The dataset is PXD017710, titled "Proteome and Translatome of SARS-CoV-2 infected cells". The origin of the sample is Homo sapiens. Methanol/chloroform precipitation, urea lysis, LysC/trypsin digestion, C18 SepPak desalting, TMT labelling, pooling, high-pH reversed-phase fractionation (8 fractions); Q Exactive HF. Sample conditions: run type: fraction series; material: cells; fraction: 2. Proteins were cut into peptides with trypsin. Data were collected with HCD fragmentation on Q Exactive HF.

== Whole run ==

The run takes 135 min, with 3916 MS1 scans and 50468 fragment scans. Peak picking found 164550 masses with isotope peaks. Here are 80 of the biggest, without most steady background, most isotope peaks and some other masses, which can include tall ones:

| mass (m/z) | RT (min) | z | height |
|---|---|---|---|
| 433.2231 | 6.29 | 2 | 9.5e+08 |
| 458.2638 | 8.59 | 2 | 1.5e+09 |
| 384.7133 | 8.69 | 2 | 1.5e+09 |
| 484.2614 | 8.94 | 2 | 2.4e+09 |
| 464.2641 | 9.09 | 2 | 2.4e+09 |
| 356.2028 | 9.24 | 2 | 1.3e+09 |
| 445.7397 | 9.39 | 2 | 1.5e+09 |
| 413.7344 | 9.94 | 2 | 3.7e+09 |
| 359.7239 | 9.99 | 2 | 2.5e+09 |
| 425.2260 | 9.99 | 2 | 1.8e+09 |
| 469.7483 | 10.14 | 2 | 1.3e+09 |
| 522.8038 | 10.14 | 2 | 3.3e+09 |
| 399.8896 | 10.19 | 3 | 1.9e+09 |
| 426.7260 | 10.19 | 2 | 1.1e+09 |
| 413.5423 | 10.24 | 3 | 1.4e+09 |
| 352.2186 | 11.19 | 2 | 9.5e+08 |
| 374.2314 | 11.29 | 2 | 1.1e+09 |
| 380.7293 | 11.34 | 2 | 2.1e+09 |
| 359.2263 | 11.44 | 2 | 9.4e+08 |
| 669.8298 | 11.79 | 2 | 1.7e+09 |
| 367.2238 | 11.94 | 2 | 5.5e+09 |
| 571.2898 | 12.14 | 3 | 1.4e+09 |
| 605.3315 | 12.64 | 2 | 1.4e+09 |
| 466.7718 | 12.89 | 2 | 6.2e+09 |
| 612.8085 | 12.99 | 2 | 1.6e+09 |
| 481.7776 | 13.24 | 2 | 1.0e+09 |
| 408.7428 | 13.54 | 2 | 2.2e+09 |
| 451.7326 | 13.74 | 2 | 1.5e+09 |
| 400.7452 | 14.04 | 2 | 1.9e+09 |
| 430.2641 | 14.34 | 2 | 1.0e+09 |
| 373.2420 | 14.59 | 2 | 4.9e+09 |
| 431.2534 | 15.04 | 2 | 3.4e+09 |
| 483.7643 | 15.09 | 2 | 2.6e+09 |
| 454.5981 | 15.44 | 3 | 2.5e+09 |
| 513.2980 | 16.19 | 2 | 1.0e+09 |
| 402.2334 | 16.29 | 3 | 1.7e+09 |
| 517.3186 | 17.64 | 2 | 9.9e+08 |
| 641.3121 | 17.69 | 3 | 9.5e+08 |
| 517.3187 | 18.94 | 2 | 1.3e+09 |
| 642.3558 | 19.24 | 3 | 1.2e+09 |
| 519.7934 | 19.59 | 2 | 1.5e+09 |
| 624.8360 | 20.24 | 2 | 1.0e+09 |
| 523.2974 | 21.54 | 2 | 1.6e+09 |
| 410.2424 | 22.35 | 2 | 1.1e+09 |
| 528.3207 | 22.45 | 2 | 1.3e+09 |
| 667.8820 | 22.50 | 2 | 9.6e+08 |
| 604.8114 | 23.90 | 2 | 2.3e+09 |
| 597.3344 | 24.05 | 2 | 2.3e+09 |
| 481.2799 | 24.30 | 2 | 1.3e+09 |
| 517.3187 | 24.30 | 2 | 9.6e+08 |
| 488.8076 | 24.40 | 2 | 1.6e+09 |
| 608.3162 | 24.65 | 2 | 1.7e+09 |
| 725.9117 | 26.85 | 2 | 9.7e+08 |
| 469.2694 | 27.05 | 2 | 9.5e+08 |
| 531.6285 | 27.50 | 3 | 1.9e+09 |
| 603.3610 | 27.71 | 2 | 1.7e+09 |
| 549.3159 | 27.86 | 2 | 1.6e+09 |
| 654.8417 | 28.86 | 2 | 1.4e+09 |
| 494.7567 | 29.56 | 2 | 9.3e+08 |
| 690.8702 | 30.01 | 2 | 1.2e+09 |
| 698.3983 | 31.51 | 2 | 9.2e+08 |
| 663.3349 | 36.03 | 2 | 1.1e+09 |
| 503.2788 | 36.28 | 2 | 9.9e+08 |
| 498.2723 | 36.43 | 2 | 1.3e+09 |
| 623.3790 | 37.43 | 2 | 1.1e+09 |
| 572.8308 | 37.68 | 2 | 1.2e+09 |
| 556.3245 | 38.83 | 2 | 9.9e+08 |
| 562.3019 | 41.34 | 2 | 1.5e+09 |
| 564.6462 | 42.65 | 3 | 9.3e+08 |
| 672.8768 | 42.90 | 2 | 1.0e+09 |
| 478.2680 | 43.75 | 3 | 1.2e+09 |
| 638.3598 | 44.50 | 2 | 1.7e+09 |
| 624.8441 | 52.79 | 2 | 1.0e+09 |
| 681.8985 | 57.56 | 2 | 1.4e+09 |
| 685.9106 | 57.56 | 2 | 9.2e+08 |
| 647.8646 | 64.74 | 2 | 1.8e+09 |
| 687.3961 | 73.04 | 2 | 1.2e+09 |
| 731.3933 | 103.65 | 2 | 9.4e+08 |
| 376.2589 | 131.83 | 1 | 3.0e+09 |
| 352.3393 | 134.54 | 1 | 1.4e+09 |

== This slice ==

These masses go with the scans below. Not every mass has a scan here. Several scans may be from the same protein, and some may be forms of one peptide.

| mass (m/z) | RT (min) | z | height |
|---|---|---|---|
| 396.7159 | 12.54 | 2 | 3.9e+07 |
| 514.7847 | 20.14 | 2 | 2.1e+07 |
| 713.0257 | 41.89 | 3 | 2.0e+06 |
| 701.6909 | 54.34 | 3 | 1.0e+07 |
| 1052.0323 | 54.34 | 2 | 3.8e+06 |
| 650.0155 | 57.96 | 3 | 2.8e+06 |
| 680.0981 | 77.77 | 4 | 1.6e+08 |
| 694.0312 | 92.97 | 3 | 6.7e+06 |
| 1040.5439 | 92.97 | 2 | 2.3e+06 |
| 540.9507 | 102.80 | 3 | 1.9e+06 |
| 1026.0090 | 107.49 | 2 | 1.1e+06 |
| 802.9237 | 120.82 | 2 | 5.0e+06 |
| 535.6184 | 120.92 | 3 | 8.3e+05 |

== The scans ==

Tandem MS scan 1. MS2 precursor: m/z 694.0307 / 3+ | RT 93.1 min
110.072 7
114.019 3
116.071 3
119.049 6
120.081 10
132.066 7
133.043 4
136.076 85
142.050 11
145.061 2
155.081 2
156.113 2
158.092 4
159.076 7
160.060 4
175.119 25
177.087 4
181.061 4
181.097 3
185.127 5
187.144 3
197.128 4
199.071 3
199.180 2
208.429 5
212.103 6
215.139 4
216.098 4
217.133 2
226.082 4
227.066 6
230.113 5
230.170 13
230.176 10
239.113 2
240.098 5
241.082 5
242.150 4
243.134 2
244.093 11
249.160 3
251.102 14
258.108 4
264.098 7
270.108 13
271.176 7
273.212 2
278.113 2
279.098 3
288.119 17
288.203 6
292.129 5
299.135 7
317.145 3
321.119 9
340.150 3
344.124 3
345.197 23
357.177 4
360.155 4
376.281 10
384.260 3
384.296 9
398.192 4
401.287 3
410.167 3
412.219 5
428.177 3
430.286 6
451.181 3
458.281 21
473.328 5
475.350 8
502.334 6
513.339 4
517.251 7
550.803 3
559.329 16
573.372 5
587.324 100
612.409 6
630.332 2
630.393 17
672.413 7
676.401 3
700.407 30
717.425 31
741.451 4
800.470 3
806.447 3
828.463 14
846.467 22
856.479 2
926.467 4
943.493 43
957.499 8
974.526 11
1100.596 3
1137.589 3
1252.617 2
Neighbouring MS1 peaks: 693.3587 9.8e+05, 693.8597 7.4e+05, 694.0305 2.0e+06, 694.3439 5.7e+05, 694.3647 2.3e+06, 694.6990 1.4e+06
Shortlist:
1) (tmt)-DLEIQDYQESGATLIR (prob. 0.99)
Annotated peaks: y1 +R 175.119; y2 +I 288.203; y3 +L 401.287; y4 +T 502.334; y5 +A 573.372; y6 +G 630.393; y7 +S 717.425; y8 +E 846.467; y9 +Q 974.526; y10 +Y 1137.589; y11 +D 1252.617; b1 +(tmt)-D 345.197; b2 +L 458.281; b3 +E 587.324; b4 +I 700.407; b5 +Q 828.463; b6 +D 943.493; y1-17 158.092; y2-17 271.176; y3-17 384.260; y9-17 957.499; b6-17 926.467; a2 430.286; a3 559.329; a4 672.413; a5 800.470; internal SG 145.061; internal TL-28 187.144; internal TL-18 197.128; internal GAT-18 212.103; internal TL 215.139; internal SGA 216.098; internal GAT 230.113; internal QE-18 240.098; internal IQ 242.150; internal LE 243.134; internal QD 244.093; internal DY-28 251.102; internal QE 258.108; internal DY 279.098; internal YQ 292.129; internal SGAT 317.145; internal IQD 357.177; imm Y 136.076; whole tag 230.170

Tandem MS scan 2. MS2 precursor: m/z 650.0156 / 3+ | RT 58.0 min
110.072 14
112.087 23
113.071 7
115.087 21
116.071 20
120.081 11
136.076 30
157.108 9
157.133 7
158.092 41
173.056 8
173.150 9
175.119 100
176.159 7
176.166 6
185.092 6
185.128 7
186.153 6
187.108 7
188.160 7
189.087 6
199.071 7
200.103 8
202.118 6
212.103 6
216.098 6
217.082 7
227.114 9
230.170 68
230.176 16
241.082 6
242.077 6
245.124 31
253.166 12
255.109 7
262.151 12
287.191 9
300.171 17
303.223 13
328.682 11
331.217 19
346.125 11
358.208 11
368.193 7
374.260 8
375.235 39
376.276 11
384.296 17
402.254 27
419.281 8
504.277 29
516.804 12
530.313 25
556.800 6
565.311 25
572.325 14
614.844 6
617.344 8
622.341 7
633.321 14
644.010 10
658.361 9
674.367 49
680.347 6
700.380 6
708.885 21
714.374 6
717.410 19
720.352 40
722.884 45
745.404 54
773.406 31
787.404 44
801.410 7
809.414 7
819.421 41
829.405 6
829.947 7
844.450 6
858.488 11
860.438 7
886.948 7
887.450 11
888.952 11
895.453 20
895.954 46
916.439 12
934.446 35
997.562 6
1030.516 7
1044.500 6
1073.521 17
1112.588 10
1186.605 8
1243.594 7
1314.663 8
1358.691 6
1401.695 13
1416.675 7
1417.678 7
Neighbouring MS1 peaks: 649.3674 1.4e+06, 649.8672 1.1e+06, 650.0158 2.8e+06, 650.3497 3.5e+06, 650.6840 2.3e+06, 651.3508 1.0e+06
Shortlist:
1) (tmt)-TAQSGALRDVSEELSR (prob. 0.99)
Annotated peaks: y1 +R 175.119; y2 +S 262.151; y3 +L 375.235; y4 +E 504.277; y5 +E 633.321; y6 +S 720.352; y7 +V 819.421; y8 +D 934.446; y15^2 809.414; b1 +(tmt)-T 331.217; b2 +A 402.254; b3 +Q 530.313; b4 +S 617.344; b5 +G 674.367; b6 +A 745.404; b7 +L 858.488; b9^2 +RD 565.311; b10^2 +V 614.844; b11^2 +S 658.361; b12^2 +E 722.884; b13^2 +E 787.404; y1-18 157.108; y1-17 158.092; y2-17 245.124; y3-17 358.208; y7-18 801.410; y8-18 916.439; y9-17 1073.521; y10-17 1186.605; y12-17 1314.663; y13-17 1401.695; b8-17 997.562; b9-17 1112.588; b9-17^2 556.800; b12-17^2 714.374; a1 303.223; a2 374.260; a6 717.410; prec-18^3 644.010; internal AL-28 157.133; internal AL 185.128; internal VS 187.108; internal SE-28 189.087; internal SE-18 199.071; internal AQ 200.103; internal QS 216.098; internal SE 217.082; internal SEE 346.125; imm R-17 112.087; whole tag 230.170

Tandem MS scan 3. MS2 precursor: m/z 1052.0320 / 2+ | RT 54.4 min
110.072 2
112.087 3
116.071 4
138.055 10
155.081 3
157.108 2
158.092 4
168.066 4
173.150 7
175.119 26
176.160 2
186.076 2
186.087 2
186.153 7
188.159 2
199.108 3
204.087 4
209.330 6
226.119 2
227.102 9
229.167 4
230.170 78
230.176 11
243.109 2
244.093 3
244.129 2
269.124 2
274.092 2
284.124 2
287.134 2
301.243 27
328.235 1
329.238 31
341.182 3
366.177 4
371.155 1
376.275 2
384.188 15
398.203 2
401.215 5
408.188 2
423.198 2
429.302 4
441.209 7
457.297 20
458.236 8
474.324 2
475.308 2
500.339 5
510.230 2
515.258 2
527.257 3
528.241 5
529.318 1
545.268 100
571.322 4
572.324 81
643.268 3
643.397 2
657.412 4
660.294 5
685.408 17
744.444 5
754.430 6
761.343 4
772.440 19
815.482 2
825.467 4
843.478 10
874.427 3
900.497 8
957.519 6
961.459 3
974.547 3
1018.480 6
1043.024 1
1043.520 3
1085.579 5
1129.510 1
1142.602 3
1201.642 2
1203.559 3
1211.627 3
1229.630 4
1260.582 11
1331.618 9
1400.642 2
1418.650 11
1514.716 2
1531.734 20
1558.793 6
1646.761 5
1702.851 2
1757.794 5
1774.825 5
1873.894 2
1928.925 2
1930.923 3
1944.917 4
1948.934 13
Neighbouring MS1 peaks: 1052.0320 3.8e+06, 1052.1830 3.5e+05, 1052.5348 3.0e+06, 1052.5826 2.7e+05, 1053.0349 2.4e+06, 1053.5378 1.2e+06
Shortlist:
1) (tmt)-VQDLSAGGQGSLTDSGPER (prob. 0.99)
Annotated peaks: y1 +R 175.119; y3 +PE 401.215; y4 +G 458.236; y5 +S 545.268; y6 +D 660.294; y7 +T 761.343; y8 +L 874.427; y9 +S 961.459; y10 +G 1018.480; y12 +GQ 1203.559; y13 +G 1260.582; y14 +A 1331.618; y15 +S 1418.650; y16 +L 1531.734; y17 +D 1646.761; y18 +Q 1774.825; b1 +(tmt)-V 329.238; b2 +Q 457.297; b3 +D 572.324; b4 +L 685.408; b5 +S 772.440; b6 +A 843.478; b7 +G 900.497; b8 +G 957.519; b9 +Q 1085.579; b10 +G 1142.602; b11 +S 1229.630; b14 +LTD 1558.793; b16 +SG 1702.851; b18 +PE 1928.925; y1-18 157.108; y1-17 158.092; y2-17 287.134; y3-17 384.188; y4-17 441.209; y5-18 527.257; y5-17 528.241; y6-17 643.268; y11-17 1129.510; y15-18 1400.642; y16-17 1514.716; y18-17 1757.794; b5-18 754.430; b6-18 825.467; b11-18 1211.627; a1 301.243; a2 429.302; a4 657.412; a5 744.444; a6 815.482; a11 1201.642; prec-18^2 1043.024; prec-17^2 1043.520; internal GP 155.081; internal GQ 186.087; internal PE-28 199.108; internal PE 227.102; internal GGQ 243.109; internal QD 244.093; internal GPE 284.124; internal SGPE 371.155; imm R-17 112.087; whole tag 230.170

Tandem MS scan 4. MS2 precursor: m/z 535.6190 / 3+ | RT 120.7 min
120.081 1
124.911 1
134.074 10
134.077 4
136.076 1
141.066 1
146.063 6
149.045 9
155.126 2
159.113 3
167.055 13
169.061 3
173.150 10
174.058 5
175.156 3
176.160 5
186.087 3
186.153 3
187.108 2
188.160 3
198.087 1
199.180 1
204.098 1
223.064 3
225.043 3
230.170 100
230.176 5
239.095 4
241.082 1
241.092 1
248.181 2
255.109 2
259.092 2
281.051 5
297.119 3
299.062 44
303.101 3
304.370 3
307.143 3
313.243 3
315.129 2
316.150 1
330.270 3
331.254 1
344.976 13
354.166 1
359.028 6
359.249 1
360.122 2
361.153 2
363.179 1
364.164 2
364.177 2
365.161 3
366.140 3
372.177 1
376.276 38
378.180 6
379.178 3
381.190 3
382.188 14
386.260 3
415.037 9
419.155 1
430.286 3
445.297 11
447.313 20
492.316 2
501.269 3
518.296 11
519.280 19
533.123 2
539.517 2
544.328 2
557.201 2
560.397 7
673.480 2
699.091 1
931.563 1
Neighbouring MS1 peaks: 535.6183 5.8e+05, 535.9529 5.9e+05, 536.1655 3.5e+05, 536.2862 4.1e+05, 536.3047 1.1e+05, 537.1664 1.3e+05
Shortlist:
1) (ac)-MEGQSVEELLAK(tmt) (prob. 0.99)
Annotated peaks: y1 +K(tmt) 376.276; y2 +A 447.313; y3 +L 560.397; y4 +L 673.480; y6 +EE 931.563; b1 +(ac)-M 174.058; b2 +E 303.101; b3 +G 360.122; y1-17 359.249; y2-17 430.286; b5-18 557.201; a1 146.063; whole tag 230.170

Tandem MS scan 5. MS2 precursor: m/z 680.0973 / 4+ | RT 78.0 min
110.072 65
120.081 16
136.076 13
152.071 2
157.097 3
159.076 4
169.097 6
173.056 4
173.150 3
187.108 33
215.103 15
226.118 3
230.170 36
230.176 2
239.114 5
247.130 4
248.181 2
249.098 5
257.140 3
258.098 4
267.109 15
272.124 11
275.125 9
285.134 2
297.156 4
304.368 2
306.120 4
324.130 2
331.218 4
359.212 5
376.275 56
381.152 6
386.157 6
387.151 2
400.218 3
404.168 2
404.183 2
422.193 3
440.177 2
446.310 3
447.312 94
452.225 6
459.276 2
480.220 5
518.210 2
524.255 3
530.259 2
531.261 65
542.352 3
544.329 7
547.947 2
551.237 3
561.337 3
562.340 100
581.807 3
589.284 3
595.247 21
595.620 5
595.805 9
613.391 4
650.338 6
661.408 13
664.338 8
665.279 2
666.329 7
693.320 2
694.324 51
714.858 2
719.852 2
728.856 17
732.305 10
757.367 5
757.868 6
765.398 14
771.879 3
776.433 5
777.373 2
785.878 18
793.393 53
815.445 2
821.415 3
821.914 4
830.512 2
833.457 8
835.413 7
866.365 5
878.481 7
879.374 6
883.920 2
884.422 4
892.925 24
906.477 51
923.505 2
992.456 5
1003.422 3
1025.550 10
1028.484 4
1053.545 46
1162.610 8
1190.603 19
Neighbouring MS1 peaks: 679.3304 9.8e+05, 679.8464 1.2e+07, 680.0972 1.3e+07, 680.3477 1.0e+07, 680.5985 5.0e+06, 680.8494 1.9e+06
Shortlist: no peptide assigned

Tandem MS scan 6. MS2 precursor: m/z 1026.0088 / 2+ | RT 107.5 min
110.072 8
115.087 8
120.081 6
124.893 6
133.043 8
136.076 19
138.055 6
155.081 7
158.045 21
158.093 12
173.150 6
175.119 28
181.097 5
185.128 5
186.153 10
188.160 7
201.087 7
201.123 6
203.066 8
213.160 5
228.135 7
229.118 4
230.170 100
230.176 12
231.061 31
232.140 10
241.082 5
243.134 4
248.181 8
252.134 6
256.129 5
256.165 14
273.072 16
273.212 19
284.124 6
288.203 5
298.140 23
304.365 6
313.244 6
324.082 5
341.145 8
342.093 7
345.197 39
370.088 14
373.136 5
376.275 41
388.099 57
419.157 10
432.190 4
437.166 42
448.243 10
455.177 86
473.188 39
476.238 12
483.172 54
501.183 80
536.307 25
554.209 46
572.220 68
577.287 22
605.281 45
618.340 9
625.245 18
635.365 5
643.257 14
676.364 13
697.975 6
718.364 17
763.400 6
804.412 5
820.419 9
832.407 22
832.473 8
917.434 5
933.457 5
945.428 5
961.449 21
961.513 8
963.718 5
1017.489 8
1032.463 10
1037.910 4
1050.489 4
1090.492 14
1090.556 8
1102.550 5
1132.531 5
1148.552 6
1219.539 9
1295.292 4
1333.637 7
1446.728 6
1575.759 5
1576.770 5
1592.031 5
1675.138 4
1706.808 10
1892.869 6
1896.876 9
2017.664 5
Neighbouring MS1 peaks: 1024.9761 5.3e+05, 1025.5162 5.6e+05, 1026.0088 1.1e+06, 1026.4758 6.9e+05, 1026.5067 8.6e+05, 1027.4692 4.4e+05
Shortlist:
1) (tmt)-DMEINEEELTGC(cam)ILR (prob. 0.99)
Annotated peaks: y1 +R 175.119; y2 +L 288.203; y5 +GC(cam)I 618.340; y7 +LT 832.473; y8 +E 961.513; y9 +E 1090.556; y11 +NE 1333.637; y12 +I 1446.728; y13 +E 1575.759; y14 +M 1706.808; b1 +(tmt)-D 345.197; b2 +M 476.238; b3 +E 605.281; b4 +I 718.364; b5 +N 832.407; b6 +E 961.449; b7 +E 1090.492; b8 +E 1219.539; y1-17 158.093; a2 448.243; a3 577.287; a5 804.412; a6 933.457; prec-17^2 1017.489; internal NEE 373.136; internal LTGC(cam) 432.190; imm C(cam) 133.043; whole tag 230.170; y13 13C 1576.770

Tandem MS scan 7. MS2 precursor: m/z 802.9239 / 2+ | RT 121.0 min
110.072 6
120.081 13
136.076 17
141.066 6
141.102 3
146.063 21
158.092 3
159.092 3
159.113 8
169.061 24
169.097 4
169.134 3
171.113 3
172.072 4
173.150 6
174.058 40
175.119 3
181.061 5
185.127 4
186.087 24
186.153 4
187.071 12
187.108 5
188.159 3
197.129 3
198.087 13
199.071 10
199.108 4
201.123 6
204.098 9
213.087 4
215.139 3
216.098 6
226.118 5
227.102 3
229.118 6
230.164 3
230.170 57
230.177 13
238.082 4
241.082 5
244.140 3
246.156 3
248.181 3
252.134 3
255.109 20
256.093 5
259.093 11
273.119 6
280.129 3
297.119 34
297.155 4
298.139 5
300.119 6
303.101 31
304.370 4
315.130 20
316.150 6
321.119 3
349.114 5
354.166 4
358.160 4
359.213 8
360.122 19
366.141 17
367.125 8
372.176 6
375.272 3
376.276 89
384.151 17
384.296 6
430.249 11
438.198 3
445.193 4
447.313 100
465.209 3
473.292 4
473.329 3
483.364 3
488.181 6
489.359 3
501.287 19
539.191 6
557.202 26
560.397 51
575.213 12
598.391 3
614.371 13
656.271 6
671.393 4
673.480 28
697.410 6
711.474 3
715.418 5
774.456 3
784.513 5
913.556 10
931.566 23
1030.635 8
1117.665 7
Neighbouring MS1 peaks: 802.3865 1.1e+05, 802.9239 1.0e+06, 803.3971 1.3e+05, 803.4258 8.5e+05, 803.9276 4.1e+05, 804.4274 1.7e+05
Same neutral mass as scan 4, in a different charge state and at about the same time. Shared peaks include scan 4's b1, b2, b3, y1, y2, y3, y4 and y6.
Shortlist:
1) (ac)-MEGQSVEELLAK(tmt) (prob. 0.99)
Annotated peaks: y1 +K(tmt) 376.276; y2 +A 447.313; y3 +L 560.397; y4 +L 673.480; y6 +EE 931.566; y7 +V 1030.635; y8 +S 1117.665; b1 +(ac)-M 174.058; b2 +E 303.101; b3 +G 360.122; b4 +Q 488.181; b5 +S 575.213; y5-18 784.513; y6-18 913.556; b5-18 557.202; b6-18 656.271; a1 146.063; internal GQ-28 158.092; internal SV-28 159.113; internal EG-18 169.061; internal SV-18 169.097; internal LA 185.127; internal GQ 186.087; internal EG 187.071; internal SV 187.108; internal QS-18 198.087; internal VE-28 201.123; internal QS 216.098; internal VE 229.118; internal EE-18 241.082; internal GQS-18 255.109; internal EE 259.093; internal GQS 273.119; internal EGQ-18 297.119; internal SVE-18 298.139; internal EGQ 315.130; internal SVE 316.150; internal EEL-18 354.166; internal VEE 358.160; internal EEL 372.176; internal SVEE 445.193; whole tag 230.170

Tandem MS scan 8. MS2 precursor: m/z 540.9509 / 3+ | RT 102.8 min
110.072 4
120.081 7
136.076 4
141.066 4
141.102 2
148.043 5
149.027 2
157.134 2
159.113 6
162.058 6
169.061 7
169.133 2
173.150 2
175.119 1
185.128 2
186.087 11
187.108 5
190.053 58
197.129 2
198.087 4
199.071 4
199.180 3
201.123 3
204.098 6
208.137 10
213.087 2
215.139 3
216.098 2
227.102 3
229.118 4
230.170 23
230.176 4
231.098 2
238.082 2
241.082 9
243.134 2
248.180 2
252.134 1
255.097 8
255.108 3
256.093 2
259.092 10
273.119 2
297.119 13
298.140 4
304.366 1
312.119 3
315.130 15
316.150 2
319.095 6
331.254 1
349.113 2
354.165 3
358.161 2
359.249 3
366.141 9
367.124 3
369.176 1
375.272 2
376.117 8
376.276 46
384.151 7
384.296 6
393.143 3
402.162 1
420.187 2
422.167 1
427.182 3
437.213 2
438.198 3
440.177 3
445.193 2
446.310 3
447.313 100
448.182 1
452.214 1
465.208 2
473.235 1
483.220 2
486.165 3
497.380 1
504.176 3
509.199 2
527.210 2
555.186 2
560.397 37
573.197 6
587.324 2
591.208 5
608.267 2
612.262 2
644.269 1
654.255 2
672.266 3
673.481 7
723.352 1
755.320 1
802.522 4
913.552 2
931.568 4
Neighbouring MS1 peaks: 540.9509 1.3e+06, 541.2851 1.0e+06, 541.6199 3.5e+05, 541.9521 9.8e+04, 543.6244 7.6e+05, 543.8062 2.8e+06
Against scan 4, the neutral mass is about 16.00 Da heavier. Recurring here: that scan's y1, y2, y3, y4 and y6. Moved by the same mass: scan 4's b1 to 190.053, b2 to 319.095, b3 to 376.117.
Shortlist:
1) (ac)-M(ox)EGQSVEELLAK(tmt) (prob. 0.99)
Annotated peaks: y1 +K(tmt) 376.276; y2 +A 447.313; y3 +L 560.397; y4 +L 673.481; y5 +E 802.522; y6 +E 931.568; b1 +(ac)-M(ox) 190.053; b2 +E 319.095; b3 +G 376.117; b4 +Q 504.176; b5 +S 591.208; y1-17 359.249; y6-18 913.552; b2-64 255.097; b3-64 312.119; b4-64 440.177; b4-18 486.165; b5-64 527.210; b5-18 573.197; b6-18 672.266; b7-64 755.320; a1 162.058; internal LA-28 157.134; internal SV-28 159.113; internal LA 185.128; internal GQ 186.087; internal SV 187.108; internal QS-18 198.087; internal VE-28 201.123; internal EL-28 215.139; internal QS 216.098; internal VE 229.118; internal EE-28 231.098; internal EE-18 241.082; internal EL 243.134; internal GQS-18 255.108; internal EE 259.092; internal GQS 273.119; internal EGQ-18 297.119; internal SVE-18 298.140; internal EGQ 315.130; internal SVE 316.150; internal VEE 358.161; internal EGQS 402.162; internal SVEE 445.193; whole tag 230.170

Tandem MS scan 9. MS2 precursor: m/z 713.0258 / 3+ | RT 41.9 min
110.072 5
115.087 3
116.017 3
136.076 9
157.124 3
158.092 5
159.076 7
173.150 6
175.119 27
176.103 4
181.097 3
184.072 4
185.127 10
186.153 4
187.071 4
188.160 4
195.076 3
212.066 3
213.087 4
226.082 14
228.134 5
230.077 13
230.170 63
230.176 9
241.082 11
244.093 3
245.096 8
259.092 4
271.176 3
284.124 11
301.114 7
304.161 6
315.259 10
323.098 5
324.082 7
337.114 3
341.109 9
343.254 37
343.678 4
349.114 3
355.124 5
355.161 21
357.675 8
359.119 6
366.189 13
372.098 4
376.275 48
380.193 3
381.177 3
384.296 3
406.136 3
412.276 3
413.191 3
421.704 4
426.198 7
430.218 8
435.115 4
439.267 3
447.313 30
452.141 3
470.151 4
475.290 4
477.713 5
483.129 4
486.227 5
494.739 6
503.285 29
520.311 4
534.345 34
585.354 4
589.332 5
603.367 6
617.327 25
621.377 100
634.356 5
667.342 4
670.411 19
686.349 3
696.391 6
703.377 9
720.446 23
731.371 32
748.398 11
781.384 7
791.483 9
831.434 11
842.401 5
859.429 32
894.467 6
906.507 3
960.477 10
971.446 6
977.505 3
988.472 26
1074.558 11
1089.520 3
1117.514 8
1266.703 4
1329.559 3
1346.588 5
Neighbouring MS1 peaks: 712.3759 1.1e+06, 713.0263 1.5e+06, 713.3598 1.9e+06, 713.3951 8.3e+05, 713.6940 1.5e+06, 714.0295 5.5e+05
Shortlist:
1) (tmt)-LC(cam)NNQEENDAVSSAK(tmt) (prob. 0.99)
Annotated peaks: y1 +K(tmt) 376.275; y2 +A 447.313; y3 +S 534.345; y4 +S 621.377; y5 +V 720.446; y6 +A 791.483; y7 +D 906.507; b1 +(tmt)-L 343.254; b2 +C(cam) 503.285; b3 +N 617.327; b4 +N 731.371; b5 +Q 859.429; b6 +E 988.472; b7 +E 1117.514; b9 +ND 1346.588; y4-18 603.367; b5-17 842.401; b6-17 971.446; b9-17 1329.559; a1 315.259; a2 475.290; a3 589.332; a4 703.377; a5 831.434; a6 960.477; a7 1089.520; internal SA 159.076; internal DA 187.071; internal EN-18 226.082; internal ND 230.077; internal EE-18 241.082; internal EN 244.093; internal EE 259.092; internal NDA 301.114; internal END-18 341.109; internal END 359.119; whole tag 230.170

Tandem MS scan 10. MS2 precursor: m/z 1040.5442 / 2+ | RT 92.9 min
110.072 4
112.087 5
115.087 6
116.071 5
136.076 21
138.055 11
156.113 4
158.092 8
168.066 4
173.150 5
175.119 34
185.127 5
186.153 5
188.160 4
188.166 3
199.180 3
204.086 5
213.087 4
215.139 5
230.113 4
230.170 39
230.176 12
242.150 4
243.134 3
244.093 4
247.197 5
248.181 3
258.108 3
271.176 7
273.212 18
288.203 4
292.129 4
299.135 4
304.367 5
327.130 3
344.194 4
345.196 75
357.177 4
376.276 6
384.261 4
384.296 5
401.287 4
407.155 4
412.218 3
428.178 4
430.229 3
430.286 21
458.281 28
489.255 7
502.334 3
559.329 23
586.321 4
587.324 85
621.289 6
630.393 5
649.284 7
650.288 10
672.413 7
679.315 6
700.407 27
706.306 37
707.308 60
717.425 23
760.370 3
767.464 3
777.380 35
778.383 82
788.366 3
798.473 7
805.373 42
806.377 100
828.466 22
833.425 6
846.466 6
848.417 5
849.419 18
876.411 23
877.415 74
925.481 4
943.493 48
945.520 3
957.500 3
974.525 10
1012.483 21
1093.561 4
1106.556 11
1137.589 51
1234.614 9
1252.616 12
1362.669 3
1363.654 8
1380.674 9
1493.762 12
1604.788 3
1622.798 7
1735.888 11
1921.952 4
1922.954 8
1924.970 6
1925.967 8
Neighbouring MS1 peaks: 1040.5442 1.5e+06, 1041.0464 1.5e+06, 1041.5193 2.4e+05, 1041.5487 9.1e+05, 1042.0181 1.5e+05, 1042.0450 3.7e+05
Same neutral mass as scan 1, at another charge and at about the same time. Recurring here: scan 1's y3, y4, y6, y7, y8, y9, y10 and y11.
Shortlist:
1) (tmt)-DLEIQDYQESGATLIR (prob. 0.99)
Annotated peaks: y1 +R 175.119; y2 +I 288.203; y3 +L 401.287; y4 +T 502.334; y6 +GA 630.393; y7 +S 717.425; y8 +E 846.466; y9 +Q 974.525; y10 +Y 1137.589; y11 +D 1252.616; y12 +Q 1380.674; y13 +I 1493.762; y14 +E 1622.798; y15 +L 1735.888; b1 +(tmt)-D 345.196; b2 +L 458.281; b3 +E 587.324; b4 +I 700.407; b5 +Q 828.466; b6 +D 943.493; b7 +Y 1106.556; b8 +Q 1234.614; b9 +E 1363.654; y1-17 158.092; y2-17 271.176; y3-17 384.261; y9-17 957.500; y12-18 1362.669; y14-18 1604.788; b6-18 925.481; a2 430.286; a3 559.329; a4 672.413; internal TL 215.139; internal GAT 230.113; internal IQ 242.150; internal LE 243.134; internal QD 244.093; internal QE 258.108; internal YQ 292.129; internal IQD 357.177; internal QDY 407.155; imm R-17 112.087; imm Y 136.076; whole tag 230.170

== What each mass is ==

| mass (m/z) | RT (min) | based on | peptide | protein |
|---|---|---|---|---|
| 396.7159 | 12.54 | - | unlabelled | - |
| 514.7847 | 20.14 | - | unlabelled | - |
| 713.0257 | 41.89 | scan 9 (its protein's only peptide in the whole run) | (tmt)-LC(cam)NNQEENDAVSSAK(tmt) | C5orf22 (rests on one peptide) |
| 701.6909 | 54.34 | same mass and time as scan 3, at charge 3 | (tmt)-VQDLSAGGQGSLTDSGPER | TXLNA |
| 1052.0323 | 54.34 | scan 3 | (tmt)-VQDLSAGGQGSLTDSGPER | TXLNA |
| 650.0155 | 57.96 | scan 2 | (tmt)-TAQSGALRDVSEELSR | TXLNA |
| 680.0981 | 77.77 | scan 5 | unlabelled | - |
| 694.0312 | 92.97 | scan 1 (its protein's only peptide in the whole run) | (tmt)-DLEIQDYQESGATLIR | NHEJ1 (rests on one peptide) |
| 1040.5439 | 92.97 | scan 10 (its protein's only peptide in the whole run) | (tmt)-DLEIQDYQESGATLIR | NHEJ1 (rests on one peptide) |
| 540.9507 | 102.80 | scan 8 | (ac)-M(ox)EGQSVEELLAK(tmt) | RRS1 |
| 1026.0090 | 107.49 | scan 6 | (tmt)-DMEINEEELTGC(cam)ILR | AFG2A |
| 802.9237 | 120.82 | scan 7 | (ac)-MEGQSVEELLAK(tmt) | RRS1 |
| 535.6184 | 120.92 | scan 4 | (ac)-MEGQSVEELLAK(tmt) | RRS1 |

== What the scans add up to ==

- Scans 2 and 3: 2 peptides of Alpha-taxilin (TXLNA, P40222). These scans cover residues 62-77 and 485-503 of its 546 residues.